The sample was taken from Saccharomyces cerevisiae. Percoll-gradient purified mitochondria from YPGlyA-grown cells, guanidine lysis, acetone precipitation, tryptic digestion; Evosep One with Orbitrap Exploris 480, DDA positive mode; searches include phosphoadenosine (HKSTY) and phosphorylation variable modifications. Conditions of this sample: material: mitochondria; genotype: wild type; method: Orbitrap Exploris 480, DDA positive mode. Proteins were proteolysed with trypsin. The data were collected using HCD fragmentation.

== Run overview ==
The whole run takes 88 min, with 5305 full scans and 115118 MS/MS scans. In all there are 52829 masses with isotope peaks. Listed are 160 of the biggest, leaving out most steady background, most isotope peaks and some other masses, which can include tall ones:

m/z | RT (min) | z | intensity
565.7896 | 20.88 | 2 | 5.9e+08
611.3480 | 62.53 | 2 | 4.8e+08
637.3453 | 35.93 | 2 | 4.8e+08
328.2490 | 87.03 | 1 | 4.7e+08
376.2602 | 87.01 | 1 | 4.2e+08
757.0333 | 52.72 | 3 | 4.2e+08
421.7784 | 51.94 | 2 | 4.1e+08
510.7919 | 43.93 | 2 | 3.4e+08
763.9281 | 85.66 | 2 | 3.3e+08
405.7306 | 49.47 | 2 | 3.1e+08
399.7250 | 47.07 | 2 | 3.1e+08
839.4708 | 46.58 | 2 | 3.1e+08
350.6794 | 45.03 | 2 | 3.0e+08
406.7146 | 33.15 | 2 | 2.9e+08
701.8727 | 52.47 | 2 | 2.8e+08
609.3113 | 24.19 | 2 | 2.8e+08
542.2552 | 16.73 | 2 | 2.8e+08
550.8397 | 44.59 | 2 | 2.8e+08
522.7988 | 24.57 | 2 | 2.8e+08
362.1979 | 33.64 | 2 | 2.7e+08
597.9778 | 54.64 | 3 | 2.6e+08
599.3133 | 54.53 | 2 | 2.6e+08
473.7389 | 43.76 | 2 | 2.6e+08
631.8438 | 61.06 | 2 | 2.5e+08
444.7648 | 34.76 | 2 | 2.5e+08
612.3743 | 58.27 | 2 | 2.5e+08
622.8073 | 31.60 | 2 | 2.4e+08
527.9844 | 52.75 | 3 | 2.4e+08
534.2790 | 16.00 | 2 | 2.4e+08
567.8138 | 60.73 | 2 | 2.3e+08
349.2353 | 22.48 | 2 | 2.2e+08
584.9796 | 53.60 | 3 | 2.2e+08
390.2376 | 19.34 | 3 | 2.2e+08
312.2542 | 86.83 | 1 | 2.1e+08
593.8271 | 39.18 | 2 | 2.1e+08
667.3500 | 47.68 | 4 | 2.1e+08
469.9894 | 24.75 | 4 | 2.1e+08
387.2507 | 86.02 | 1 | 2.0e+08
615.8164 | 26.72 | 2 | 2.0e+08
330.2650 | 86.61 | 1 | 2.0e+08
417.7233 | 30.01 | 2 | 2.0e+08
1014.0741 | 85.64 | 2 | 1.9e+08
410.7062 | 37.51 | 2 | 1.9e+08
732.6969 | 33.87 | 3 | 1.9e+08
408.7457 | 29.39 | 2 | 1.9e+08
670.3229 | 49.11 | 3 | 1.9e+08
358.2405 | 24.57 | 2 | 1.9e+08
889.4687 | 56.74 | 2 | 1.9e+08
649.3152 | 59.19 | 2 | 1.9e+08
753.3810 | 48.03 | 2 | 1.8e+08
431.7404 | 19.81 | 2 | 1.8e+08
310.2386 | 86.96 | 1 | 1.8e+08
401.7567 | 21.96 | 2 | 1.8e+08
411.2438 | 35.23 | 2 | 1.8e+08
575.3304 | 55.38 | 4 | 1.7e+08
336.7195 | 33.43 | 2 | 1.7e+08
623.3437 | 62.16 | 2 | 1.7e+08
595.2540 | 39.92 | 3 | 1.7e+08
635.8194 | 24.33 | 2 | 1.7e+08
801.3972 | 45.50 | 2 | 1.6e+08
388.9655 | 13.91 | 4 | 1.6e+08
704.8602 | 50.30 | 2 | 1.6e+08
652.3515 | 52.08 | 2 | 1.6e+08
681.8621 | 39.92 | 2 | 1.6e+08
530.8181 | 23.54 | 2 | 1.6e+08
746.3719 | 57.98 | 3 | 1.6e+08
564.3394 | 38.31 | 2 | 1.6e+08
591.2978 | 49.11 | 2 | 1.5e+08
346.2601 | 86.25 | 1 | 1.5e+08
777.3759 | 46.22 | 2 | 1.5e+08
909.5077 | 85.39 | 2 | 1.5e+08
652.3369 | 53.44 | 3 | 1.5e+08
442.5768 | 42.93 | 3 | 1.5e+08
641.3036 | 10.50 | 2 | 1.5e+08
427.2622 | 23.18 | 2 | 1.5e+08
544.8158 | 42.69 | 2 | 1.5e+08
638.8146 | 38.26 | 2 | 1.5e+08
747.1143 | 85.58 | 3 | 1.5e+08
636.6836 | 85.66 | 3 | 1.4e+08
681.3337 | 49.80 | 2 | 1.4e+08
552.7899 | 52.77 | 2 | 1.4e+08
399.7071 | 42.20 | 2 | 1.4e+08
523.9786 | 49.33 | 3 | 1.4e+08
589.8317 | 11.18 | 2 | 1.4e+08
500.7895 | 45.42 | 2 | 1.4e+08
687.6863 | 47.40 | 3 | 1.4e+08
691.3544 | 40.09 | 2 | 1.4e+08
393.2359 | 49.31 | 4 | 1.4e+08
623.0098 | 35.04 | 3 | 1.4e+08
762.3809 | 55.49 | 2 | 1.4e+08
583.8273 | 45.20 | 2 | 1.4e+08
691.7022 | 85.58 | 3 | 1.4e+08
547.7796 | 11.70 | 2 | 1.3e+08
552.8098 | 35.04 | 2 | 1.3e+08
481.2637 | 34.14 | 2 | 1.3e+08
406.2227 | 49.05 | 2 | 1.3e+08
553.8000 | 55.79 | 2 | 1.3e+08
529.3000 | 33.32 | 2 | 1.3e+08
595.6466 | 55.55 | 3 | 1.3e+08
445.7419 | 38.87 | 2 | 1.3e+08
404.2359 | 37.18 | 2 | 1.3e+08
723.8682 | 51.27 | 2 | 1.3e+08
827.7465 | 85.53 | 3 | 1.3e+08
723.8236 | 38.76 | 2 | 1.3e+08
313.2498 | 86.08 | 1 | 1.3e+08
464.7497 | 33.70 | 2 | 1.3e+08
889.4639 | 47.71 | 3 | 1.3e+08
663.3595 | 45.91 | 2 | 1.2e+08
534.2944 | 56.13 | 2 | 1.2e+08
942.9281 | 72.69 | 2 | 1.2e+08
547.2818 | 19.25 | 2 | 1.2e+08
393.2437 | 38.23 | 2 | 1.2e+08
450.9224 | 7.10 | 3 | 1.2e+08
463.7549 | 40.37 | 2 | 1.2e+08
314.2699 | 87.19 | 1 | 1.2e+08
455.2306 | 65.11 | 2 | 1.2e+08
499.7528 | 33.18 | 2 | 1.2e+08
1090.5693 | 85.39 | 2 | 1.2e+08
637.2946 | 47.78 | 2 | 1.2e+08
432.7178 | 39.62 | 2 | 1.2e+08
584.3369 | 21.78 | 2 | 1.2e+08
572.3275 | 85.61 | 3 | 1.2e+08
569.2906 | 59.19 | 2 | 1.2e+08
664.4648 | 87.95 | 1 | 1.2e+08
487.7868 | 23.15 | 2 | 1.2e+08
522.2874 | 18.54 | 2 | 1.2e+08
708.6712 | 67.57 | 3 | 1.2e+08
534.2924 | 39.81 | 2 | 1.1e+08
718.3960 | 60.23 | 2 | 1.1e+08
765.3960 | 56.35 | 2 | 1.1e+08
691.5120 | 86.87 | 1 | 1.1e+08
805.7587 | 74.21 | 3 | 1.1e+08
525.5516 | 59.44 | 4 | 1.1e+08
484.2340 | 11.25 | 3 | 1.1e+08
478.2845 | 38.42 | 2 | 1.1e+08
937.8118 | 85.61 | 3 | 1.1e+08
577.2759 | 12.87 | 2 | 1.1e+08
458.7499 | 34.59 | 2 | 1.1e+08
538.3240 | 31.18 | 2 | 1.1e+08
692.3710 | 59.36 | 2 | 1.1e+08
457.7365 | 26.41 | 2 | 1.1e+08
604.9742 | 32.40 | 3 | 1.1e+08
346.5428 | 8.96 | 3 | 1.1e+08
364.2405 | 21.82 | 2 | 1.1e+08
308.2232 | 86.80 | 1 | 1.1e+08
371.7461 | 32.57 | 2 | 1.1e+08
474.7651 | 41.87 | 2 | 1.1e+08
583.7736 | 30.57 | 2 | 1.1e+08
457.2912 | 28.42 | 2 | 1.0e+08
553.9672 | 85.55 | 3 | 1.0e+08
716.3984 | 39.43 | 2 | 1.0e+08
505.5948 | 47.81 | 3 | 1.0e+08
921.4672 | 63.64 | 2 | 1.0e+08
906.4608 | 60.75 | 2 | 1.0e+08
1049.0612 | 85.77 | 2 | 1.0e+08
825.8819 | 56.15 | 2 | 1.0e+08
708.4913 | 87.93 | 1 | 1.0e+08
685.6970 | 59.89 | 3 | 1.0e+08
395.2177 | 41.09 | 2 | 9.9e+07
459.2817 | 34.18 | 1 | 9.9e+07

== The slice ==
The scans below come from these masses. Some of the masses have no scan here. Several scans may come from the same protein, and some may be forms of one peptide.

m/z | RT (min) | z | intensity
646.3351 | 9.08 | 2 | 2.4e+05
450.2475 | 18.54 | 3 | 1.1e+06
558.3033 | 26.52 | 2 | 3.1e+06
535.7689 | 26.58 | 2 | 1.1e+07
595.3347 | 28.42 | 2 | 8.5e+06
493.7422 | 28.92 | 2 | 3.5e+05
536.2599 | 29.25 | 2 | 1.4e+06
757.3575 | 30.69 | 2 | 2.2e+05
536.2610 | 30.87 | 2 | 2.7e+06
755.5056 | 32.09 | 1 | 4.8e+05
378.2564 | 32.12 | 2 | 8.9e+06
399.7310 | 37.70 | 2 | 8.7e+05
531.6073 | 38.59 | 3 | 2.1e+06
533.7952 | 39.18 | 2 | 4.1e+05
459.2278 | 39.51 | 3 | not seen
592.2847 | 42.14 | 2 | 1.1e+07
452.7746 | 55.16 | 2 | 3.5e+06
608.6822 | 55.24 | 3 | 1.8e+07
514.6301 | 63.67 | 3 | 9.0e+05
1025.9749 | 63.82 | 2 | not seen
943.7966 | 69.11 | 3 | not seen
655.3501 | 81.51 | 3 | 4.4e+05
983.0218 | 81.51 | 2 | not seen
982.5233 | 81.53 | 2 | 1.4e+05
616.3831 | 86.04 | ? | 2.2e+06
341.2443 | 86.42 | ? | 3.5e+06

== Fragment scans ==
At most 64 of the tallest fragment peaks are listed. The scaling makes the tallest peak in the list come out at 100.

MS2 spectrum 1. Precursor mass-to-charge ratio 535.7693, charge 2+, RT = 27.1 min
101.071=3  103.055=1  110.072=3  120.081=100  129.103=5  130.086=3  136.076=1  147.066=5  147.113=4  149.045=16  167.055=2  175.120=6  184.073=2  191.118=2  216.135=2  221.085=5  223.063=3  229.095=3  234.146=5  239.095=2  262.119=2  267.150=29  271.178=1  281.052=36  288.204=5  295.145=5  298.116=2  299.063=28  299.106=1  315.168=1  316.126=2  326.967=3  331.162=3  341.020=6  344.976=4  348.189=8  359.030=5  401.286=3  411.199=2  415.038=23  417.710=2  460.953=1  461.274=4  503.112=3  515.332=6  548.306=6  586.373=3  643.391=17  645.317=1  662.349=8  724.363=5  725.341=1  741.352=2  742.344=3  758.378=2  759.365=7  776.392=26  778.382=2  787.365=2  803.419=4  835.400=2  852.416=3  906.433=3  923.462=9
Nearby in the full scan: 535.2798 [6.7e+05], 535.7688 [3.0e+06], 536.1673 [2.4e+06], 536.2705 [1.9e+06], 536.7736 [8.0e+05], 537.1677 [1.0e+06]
Candidate: FFNNSLNSK (prob. 99%)
Assignments: 147.11: y1, 234.15: y2, 348.19: y3, 461.27: y4, 548.31: y5, 662.35: y6, 776.39: y7, 923.46: y8, 295.15: b2, 129.10: y1-H2O, 130.09: y1-NH3, 216.14: y2-H2O, 331.16: y3-NH3, 645.32: y6-NH3, 758.38: y7-H2O, 759.37: y7-NH3, 906.43: y8-NH3, 267.15: a2, 229.10: internal-NN, 262.12: internal-FN, 298.12: internal-NNS-H2O, 315.17: internal-NSL, 316.13: internal-NNS, 120.08: immonium F

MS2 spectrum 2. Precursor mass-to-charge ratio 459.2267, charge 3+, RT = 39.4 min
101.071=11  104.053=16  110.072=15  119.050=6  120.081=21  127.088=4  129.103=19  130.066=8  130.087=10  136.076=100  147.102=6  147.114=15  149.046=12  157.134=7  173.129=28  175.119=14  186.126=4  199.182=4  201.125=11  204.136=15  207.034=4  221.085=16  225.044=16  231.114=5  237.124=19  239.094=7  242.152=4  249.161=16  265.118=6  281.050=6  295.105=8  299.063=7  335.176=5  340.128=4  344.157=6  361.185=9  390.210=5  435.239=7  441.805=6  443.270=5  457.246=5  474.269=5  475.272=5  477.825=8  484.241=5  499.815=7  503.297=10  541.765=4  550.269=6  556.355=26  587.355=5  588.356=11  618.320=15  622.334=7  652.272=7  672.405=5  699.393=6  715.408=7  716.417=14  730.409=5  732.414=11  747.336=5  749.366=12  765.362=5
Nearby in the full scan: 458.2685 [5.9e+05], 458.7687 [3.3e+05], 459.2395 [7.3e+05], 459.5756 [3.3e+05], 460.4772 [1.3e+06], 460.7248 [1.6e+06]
Candidate: YLDN[Deamidated]HGLNIMGK (prob. 75%)
Assignments: 147.11: y1, 204.14: y2, 335.18: y3, 732.41: y7, 435.24: y8(2+), 550.27: y10(2+), 129.10: y1-H2O, 130.09: y1-NH3, 186.13: y2-H2O, 484.24: y9-NH3(2+), 249.16: a2, 104.05: immonium M, 110.07: immonium H, 136.08: immonium Y

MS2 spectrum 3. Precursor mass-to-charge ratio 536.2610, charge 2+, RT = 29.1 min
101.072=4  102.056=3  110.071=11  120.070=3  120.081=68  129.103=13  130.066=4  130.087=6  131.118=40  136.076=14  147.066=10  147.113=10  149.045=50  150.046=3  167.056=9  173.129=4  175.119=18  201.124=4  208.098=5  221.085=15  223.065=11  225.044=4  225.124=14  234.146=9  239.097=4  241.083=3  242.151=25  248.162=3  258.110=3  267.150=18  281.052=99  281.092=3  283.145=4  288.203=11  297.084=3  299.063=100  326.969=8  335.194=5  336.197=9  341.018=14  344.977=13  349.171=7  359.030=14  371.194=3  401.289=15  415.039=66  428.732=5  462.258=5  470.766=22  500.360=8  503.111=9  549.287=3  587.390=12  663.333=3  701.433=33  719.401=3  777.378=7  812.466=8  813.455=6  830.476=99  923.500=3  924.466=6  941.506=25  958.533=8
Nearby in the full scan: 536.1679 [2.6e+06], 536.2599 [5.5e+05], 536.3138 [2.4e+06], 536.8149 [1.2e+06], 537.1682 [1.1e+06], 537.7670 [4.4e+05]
Relative to scan 1, the neutral mass is about 0.98 Da heavier. Recurring here: that scan's y1 and y2. Moved by the same mass: scan 1's y3 to 349.17, y4 to 462.26, y5 to 549.29, y6 to 663.33, y7 to 777.38.
Candidate: FFNNSLN[Deamidated]SK (prob. 90%)
Assignments: 147.11: y1, 234.15: y2, 349.17: y3, 462.26: y4, 549.29: y5, 663.33: y6, 777.38: y7, 129.10: y1-H2O, 130.09: y1-NH3, 267.15: a2, 120.08: immonium F

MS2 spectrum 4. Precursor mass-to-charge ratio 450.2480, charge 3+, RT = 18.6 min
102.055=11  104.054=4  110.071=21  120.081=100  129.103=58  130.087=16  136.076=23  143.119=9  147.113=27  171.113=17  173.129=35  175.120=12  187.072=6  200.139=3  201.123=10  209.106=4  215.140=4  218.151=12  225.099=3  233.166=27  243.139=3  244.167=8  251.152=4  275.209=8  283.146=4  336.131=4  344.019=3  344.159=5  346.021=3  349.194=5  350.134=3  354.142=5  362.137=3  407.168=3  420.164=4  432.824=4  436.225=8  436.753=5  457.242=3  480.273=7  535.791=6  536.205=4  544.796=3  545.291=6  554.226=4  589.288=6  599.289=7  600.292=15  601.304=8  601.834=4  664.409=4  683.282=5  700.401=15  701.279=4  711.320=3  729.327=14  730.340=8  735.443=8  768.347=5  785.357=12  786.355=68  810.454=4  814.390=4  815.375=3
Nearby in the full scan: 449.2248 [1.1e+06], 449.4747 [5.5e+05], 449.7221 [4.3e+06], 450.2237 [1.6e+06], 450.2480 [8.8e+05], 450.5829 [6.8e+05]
Candidate: FIESHAEFIKK (prob. 99%)
Assignments: 147.11: y1, 275.21: y2, 664.41: y5, 735.44: y6, 436.75: y7(2+), 480.27: y8(2+), 544.80: y9(2+), 814.39: b7, 129.10: y1-H2O, 130.09: y1-NH3, 535.79: y9-H2O(2+), 233.17: a2, 336.13: internal-ESH-H2O, 354.14: internal-ESH, 102.06: immonium E, 110.07: immonium H, 120.08: immonium F
Another precursor seems to contribute: LGEYSMAK [z=2] - 171.11: b2, 218.15: y2, 349.19: y3, 436.23: y4, 599.29: y5, 785.36: y7

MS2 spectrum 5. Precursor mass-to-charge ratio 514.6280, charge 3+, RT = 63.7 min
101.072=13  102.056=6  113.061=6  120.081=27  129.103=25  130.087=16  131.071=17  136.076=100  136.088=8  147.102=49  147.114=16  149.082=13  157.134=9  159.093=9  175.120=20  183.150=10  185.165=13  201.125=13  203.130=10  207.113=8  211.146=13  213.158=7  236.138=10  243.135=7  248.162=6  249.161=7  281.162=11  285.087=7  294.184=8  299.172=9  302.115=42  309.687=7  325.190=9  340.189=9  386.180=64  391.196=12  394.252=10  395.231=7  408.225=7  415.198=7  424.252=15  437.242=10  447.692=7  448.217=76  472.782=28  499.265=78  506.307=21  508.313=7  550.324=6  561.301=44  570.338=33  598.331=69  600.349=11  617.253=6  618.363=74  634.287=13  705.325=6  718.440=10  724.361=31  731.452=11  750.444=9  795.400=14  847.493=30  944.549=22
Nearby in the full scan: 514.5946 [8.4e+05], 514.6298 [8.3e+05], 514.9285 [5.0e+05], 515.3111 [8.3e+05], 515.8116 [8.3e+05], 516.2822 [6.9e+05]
Candidate: RNDIVPPLEIFTK (prob. 99%)
Assignments: 147.11: y1, 248.16: y2, 395.23: y3, 508.31: y4, 750.44: y6, 847.49: y7, 424.25: y7(2+), 944.55: y8, 472.78: y8(2+), 386.18: b3, 499.27: b4, 598.33: b5, 129.10: y1-H2O, 130.09: y1-NH3, 570.34: y10-NH3(2+), 294.18: internal-VPP, 340.19: internal-PLE, 437.24: internal-PPLE, 550.32: internal-PPLEI, 102.06: immonium E, 120.08: immonium F

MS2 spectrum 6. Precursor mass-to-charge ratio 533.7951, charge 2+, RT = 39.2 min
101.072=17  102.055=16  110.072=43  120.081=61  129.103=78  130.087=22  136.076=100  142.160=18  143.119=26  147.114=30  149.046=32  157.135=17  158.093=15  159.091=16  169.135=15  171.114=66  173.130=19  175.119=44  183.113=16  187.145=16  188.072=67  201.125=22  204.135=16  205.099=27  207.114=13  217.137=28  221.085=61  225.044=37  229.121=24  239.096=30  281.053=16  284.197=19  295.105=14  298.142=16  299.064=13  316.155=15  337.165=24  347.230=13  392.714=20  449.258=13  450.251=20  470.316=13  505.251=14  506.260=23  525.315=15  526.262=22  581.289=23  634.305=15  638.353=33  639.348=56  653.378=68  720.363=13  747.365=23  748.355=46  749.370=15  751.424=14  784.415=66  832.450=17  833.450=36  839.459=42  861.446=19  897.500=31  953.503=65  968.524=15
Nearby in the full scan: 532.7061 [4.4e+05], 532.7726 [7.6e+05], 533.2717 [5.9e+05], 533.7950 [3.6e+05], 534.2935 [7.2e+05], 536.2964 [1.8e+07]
Candidate: IN[Deamidated]SLYQSLK (prob. 95%)
Assignments: 147.11: y1, 347.23: y3, 638.35: y5, 953.50: y8, 229.12: b2, 316.16: b3, 720.36: b6, 129.10: y1-H2O, 130.09: y1-NH3, 298.14: b3-H2O, 201.13: a2, 101.07: immonium Q, 136.08: immonium Y

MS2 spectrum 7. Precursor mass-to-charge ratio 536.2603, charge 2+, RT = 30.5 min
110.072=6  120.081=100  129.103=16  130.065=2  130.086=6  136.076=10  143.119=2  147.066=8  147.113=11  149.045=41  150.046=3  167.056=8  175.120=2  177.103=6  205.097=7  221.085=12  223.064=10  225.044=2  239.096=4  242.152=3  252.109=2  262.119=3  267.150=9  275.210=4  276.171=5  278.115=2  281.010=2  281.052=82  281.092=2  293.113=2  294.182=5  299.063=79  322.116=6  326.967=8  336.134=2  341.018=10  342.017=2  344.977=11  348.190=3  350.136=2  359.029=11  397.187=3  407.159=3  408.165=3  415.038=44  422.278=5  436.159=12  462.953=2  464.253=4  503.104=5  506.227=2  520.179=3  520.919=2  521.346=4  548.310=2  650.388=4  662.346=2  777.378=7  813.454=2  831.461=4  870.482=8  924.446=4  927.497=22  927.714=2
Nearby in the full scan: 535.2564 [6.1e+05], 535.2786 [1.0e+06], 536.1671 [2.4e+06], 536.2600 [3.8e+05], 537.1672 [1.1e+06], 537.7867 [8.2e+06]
Against scan 1, this peptide measures about 0.98 Da heavier. Recurring here: that scan's y1, y3, y5 and y6. Shifted by that mass: that scan's y7 to 777.38, y8 to 924.45.
Candidate: FFN[Deamidated]NSLNSK (prob. 80%)
Assignments: 147.11: y1, 348.19: y3, 548.31: y5, 662.35: y6, 777.38: y7, 924.45: y8, 129.10: y1-H2O, 130.09: y1-NH3, 267.15: a2, 120.08: immonium F

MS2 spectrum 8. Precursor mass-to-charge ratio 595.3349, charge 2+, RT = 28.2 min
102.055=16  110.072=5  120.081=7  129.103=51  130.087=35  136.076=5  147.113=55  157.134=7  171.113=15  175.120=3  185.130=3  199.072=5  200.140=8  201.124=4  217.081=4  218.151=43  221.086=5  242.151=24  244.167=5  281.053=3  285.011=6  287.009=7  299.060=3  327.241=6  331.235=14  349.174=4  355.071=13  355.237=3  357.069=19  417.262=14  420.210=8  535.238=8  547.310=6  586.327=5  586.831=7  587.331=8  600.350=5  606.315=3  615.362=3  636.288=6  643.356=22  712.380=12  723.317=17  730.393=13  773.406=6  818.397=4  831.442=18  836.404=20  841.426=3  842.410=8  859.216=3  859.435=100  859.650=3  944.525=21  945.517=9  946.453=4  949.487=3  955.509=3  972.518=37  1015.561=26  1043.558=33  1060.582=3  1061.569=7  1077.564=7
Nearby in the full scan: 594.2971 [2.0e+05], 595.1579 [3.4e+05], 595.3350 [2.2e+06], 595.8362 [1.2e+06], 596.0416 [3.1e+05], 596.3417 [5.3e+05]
Candidate: RFLPESELAK (prob. 99%)
Assignments: 147.11: y1, 218.15: y2, 331.24: y3, 547.31: y5, 773.41: y7, 417.26: b3, 643.36: b5, 730.39: b6, 859.44: b7, 972.52: b8, 1043.56: b9, 129.10: y1-H2O, 130.09: y1-NH3, 200.14: y2-H2O, 201.12: y2-NH3, 712.38: b6-H2O, 841.43: b7-H2O, 842.41: b7-NH3, 615.36: a5, 831.44: a7, 944.53: a8, 1015.56: a9, 586.33: parent-H2O(2+), 157.13: internal-LA-CO, 185.13: internal-LA, 199.07: internal-ES-H2O, 217.08: internal-ES, 102.06: immonium E, 120.08: immonium F, 586.83: parent-H2O(2+) M+1, 587.33: parent-H2O(2+) M+2

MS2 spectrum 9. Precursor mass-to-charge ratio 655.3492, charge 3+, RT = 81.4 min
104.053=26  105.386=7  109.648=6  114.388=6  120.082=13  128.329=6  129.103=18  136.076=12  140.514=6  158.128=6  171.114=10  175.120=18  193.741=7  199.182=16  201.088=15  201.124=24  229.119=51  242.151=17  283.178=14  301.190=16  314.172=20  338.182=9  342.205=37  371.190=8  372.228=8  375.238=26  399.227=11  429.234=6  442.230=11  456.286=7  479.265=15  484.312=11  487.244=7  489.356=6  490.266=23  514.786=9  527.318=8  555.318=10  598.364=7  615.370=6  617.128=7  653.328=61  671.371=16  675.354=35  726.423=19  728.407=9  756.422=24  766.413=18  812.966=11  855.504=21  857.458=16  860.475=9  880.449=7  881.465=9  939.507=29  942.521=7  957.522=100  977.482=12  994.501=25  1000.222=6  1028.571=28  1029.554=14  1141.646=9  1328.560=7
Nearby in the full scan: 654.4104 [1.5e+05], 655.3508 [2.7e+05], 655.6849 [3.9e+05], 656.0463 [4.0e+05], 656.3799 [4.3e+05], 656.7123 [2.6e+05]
Candidate: KEILNQMLNNLYDSIR (prob. 99%)
Assignments: 175.12: y1, 375.24: y3, 490.27: y4, 653.33: y5, 766.41: y6, 880.45: y7, 994.50: y8, 484.31: b4, 598.36: b5, 726.42: b6, 857.46: b7, 429.23: b7(2+), 977.48: y8-NH3, 104.05: immonium M, 136.08: immonium Y

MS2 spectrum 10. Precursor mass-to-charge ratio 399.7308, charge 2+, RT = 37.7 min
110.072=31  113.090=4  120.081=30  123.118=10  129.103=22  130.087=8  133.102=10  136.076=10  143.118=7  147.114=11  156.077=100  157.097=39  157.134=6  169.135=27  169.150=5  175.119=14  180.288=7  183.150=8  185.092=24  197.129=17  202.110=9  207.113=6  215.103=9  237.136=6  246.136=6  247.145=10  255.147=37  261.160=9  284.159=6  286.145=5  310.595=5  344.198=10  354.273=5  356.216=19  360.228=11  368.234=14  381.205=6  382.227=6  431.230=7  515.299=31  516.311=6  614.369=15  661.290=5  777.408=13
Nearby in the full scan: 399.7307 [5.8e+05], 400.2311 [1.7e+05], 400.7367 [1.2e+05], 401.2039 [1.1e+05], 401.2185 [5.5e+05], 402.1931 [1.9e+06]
Candidate: SPVFIVH (prob. 99%)
Assignments: 156.08: y1, 255.15: y2, 368.23: y3, 515.30: y4, 614.37: y5, 356.22: y6(2+), 185.09: b2, 284.16: b3, 431.23: b4, 237.14: y2-H2O, 157.10: a2, 169.14: internal-PV-CO, 197.13: internal-PV, 247.15: internal-VF, 261.16: internal-FI, 344.20: internal-PVF, 360.23: internal-VFI, 110.07: immonium H, 120.08: immonium F

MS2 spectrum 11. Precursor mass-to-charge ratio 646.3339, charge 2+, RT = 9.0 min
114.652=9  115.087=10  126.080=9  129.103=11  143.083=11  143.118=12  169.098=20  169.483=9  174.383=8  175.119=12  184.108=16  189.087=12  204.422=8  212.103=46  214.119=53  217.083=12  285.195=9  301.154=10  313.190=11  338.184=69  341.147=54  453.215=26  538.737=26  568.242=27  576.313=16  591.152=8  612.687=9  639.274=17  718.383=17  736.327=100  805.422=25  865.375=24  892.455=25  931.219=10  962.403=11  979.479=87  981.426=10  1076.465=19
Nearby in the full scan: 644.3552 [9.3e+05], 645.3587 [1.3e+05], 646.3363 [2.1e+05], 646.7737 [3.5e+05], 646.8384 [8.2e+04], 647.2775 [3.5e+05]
Candidate: AAAVSSSAASAGVSR (prob. 99%)
Assignments: 175.12: y1, 576.31: y6, 718.38: y8, 805.42: y9, 892.46: y10, 979.48: y11, 143.08: b2, 214.12: b3, 313.19: b4, 115.09: a2, 285.20: a4, 301.15: internal-AASA

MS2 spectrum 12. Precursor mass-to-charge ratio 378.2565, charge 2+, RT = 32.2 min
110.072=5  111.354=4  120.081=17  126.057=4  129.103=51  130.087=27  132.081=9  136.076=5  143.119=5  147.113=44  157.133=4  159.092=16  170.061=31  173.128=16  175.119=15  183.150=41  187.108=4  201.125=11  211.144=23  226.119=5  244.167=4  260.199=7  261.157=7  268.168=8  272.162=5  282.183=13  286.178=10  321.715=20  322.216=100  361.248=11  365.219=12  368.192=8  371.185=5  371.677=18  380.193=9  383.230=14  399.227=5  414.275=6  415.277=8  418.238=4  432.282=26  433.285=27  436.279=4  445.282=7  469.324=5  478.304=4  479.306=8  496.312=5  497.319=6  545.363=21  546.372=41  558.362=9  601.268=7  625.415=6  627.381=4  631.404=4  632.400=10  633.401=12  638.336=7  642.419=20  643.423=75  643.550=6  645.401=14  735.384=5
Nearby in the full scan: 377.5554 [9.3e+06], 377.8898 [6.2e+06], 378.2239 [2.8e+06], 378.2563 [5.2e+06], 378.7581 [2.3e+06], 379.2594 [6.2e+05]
Candidate: IPLATLK (prob. 99%)
Assignments: 147.11: y1, 260.20: y2, 361.25: y3, 432.28: y4, 545.36: y5, 642.42: y6, 321.72: y6(2+), 211.14: b2, 496.31: b5, 129.10: y1-H2O, 130.09: y1-NH3, 414.28: y4-H2O, 478.30: b5-H2O, 183.15: a2, 268.17: internal-LAT-H2O, 282.18: internal-PLA, 286.18: internal-LAT, 383.23: internal-PLAT

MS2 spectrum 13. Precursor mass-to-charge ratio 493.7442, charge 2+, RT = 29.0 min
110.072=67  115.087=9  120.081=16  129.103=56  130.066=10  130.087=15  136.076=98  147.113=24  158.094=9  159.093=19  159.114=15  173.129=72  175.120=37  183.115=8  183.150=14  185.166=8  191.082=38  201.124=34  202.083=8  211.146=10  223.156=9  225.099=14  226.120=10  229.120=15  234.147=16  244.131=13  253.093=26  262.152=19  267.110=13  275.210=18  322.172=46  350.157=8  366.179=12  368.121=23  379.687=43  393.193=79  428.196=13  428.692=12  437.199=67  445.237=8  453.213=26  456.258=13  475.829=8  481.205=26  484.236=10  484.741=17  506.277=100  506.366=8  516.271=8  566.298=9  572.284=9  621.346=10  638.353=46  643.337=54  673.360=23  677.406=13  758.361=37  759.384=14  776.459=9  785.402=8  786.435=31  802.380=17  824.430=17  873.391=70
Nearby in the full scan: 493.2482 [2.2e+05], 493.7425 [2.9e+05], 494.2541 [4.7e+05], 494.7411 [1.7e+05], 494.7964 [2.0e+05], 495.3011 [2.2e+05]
Candidate: IDDHIMSR (prob. 99%)
Assignments: 175.12: y1, 262.15: y2, 393.19: y3, 506.28: y4, 643.34: y5, 322.17: y5(2+), 758.36: y6, 379.69: y6(2+), 873.39: y7, 437.20: y7(2+), 229.12: b2, 481.21: b4, 158.09: y1-NH3, 428.20: y7-H2O(2+), 201.12: a2, 453.21: a4, 484.74: parent-H2O(2+), 225.10: internal-DH-CO, 253.09: internal-DH, 366.18: internal-DHI, 368.12: internal-DDH, 110.07: immonium H

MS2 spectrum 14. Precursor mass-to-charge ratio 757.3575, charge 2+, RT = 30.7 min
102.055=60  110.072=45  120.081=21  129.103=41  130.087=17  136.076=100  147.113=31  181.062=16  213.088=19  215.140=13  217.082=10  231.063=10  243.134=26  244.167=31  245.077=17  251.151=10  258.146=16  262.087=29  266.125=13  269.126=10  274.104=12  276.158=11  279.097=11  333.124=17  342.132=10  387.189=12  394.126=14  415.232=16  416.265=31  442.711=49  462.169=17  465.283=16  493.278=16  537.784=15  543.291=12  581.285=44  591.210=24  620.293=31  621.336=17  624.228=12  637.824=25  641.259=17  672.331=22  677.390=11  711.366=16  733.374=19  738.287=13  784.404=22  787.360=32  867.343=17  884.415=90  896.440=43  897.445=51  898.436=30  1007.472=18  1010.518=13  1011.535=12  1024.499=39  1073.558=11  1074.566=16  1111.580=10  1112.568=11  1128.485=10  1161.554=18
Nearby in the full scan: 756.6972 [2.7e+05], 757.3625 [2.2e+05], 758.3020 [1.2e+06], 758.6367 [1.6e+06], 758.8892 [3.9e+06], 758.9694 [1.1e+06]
Candidate: SGEETLGEGYGSSLK (prob. 90%)
Assignments: 147.11: y1, 711.37: y7, 897.45: y9, 1010.52: y10, 1111.58: y11, 274.10: b3, 129.10: y1-H2O, 130.09: y1-NH3, 102.06: immonium E, 136.08: immonium Y

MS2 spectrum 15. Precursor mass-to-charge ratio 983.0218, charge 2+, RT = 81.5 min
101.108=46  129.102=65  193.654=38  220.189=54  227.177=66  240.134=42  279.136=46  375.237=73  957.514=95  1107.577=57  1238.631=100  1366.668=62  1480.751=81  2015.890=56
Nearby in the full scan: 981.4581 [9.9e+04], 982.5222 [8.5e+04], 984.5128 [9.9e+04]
Candidate: KEILNQMLNNLYDSIR picked at isotope +1 (prob. 90%)
Assignments: 375.24: y3, 1107.58: y9, 1238.63: y10, 1366.67: y11, 240.13: b2-H2O, 101.11: a1, 227.18: internal-IL

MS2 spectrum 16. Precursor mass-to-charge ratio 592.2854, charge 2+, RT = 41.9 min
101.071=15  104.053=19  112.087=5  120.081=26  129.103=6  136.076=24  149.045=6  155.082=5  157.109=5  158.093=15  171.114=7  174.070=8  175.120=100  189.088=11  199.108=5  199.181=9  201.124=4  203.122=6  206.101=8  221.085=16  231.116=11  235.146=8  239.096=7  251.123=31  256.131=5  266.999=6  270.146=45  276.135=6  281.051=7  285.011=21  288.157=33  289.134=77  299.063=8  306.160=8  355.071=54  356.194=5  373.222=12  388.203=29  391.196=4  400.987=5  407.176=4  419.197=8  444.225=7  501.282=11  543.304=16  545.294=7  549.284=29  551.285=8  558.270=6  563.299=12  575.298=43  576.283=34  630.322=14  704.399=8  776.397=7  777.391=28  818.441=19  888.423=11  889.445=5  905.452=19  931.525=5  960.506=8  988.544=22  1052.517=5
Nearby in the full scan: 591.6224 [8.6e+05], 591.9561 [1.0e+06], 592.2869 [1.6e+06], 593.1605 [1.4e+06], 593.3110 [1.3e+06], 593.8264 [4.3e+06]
Candidate: MFQFEQPTR (prob. 99%)
Assignments: 175.12: y1, 373.22: y3, 501.28: y4, 630.32: y5, 777.39: y6, 905.45: y7, 1052.52: y8, 407.18: b3, 157.11: y1-H2O, 158.09: y1-NH3, 356.19: y3-NH3, 888.42: y7-NH3, 444.23: y7-H2O(2+), 251.12: a2, 101.07: immonium Q, 104.05: immonium M, 112.09: immonium R-NH3, 120.08: immonium F

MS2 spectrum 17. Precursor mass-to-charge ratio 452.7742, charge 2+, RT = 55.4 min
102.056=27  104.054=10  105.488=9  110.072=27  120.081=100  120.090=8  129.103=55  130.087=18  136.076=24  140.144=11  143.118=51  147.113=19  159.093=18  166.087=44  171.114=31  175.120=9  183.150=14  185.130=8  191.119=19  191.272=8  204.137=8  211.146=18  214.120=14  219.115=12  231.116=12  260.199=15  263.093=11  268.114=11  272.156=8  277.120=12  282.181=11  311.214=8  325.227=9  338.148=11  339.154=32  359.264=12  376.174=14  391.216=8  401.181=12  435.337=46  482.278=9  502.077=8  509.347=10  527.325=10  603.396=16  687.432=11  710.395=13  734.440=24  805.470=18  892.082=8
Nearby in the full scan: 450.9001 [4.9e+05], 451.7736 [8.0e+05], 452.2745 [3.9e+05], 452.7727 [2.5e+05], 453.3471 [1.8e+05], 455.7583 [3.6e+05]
Candidate: VAMMLVLK (prob. 99%)
Assignments: 147.11: y1, 260.20: y2, 359.26: y3, 603.40: y5, 734.44: y6, 805.47: y7, 171.11: b2, 129.10: y1-H2O, 130.09: y1-NH3, 143.12: a2, 376.17: internal-MML, 104.05: immonium M

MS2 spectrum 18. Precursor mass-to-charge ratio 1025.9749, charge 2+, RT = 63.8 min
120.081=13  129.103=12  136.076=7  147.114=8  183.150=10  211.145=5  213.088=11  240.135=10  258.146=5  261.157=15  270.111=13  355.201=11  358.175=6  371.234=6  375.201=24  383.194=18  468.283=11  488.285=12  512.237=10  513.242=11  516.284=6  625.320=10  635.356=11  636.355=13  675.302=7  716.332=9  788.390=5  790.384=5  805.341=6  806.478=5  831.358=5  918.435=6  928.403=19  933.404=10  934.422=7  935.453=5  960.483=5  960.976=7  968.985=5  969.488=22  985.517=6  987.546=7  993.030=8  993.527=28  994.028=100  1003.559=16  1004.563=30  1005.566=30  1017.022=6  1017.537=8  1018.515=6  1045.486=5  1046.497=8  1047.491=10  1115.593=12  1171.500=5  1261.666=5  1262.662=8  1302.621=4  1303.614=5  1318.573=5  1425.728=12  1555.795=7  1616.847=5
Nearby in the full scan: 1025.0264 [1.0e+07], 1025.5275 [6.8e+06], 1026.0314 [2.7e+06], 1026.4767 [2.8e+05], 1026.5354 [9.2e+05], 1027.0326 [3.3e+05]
Candidate: GSILAYQFENPN[Deamidated]GSDFYK (prob. 90%)
Assignments: 147.11: y1, 716.33: y6, 831.36: y7, 928.40: y8, 1171.50: y10, 1318.57: y11, 805.34: y13(2+), 258.15: b3, 371.23: b4, 129.10: y1-H2O, 240.14: b3-H2O, 120.08: immonium F, 136.08: immonium Y

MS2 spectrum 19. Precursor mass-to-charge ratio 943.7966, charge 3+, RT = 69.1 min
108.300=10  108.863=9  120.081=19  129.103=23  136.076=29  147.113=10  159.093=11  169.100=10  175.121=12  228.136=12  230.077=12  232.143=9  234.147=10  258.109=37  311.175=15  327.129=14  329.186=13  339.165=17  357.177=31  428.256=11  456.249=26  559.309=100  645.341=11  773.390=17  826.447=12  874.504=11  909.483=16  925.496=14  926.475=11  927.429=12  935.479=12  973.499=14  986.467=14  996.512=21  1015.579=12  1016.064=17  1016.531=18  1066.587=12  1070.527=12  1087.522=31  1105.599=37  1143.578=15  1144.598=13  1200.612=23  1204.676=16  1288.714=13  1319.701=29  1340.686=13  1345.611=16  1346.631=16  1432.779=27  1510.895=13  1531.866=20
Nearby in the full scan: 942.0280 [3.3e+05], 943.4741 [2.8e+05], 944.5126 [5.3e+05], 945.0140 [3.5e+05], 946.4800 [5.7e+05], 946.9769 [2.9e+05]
Candidate: no peptide assigned
A peptide near this m/z would explain some peaks: EGAVVIDVGINYVPDISK [z=2] - 147.11: y1, 234.15: y2, 258.11: b3, 357.18: b4, 456.25: b5, 559.31: y5, 935.48: y8

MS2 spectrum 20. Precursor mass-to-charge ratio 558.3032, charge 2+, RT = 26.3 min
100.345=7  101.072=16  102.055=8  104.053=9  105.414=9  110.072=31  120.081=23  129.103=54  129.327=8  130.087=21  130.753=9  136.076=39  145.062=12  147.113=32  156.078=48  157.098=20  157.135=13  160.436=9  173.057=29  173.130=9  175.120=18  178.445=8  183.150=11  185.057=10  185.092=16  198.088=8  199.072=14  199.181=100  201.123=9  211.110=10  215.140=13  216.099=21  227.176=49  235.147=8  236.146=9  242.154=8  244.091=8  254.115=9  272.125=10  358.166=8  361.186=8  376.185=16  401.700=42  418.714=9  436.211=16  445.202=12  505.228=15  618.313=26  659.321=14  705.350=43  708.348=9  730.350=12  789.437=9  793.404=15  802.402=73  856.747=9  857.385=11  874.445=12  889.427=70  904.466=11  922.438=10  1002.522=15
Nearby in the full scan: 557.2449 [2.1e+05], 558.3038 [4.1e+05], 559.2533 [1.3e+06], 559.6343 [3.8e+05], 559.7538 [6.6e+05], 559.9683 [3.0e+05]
Candidate: LLSPSIENDK (prob. 99%)
Assignments: 147.11: y1, 376.19: y3, 505.23: y4, 618.31: y5, 705.35: y6, 802.40: y7, 401.70: y7(2+), 889.43: y8, 1002.52: y9, 227.18: b2, 129.10: y1-H2O, 130.09: y1-NH3, 358.17: y3-H2O, 436.21: y8-H2O(2+), 199.18: a2, 157.10: internal-SP-CO, 173.13: internal-LS-CO, 185.09: internal-SP, 201.12: internal-LS, 254.12: internal-SPS-H2O, 272.13: internal-SPS, 102.06: immonium E

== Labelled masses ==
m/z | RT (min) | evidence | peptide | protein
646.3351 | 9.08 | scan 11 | AAAVSSSAASAGVSR | YJL133C-A
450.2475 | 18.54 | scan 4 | FIESHAEFIKK | RPM2
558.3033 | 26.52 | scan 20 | LLSPSIENDK | RPM2
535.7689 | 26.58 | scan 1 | FFNNSLNSK | MRPL3
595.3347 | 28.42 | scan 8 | RFLPESELAK | MRPL3
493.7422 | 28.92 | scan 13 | IDDHIMSR | MRPL3
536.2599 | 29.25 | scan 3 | FFNNSLN[Deamidated]SK | MRPL3
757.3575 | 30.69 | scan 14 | SGEETLGEGYGSSLK | MRPL3
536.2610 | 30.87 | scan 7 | FFN[Deamidated]NSLNSK (uncertain) | MRPL3, if the peptide is right
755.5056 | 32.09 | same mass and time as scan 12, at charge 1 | IPLATLK | IMO32
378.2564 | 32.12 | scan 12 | IPLATLK | IMO32
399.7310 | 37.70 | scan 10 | SPVFIVH | MRPL3
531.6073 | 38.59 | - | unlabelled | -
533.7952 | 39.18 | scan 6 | IN[Deamidated]SLYQSLK | RPM2
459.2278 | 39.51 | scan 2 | YLDN[Deamidated]HGLNIMGK (uncertain) | MRPL3, if the peptide is right
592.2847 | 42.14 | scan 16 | MFQFEQPTR | MRPL3
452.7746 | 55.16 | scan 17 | VAMMLVLK | IMO32
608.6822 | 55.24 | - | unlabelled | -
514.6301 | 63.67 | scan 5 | RNDIVPPLEIFTK | RPM2
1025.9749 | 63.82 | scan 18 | GSILAYQFENPN[Deamidated]GSDFYK | RPM2
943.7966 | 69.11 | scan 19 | unlabelled | -
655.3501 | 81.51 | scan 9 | KEILNQMLNNLYDSIR | RPM2
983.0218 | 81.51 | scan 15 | KEILNQMLNNLYDSIR picked at isotope +1 | RPM2
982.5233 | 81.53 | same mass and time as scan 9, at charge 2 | KEILNQMLNNLYDSIR | RPM2
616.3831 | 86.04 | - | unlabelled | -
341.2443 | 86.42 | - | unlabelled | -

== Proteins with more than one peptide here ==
- Scans 1, 3, 8, 10, 13, 14 and 16: 6 peptides of Large ribosomal subunit protein mL44 (MRPL3, P36516). These scans cover residues 63-72, 231-239, 283-290, 297-305, 333-339 and 342-356 of its 390 residues. Scans 2 and 7 may belong here too.
- Scans 4, 5, 6, 9, 15, 18 and 20: 6 peptides of Ribonuclease P protein component, mitochondrial (RPM2, Q02773). These scans cover residues 206-227, 278-295, 586-596 and 1059-1084 of its 1202 residues.
- Scans 12 and 17: 2 peptides of Probable alcohol acetyltransferase (IMO32, P53219). These scans cover residues 157-164 and 254-260 of its 342 residues.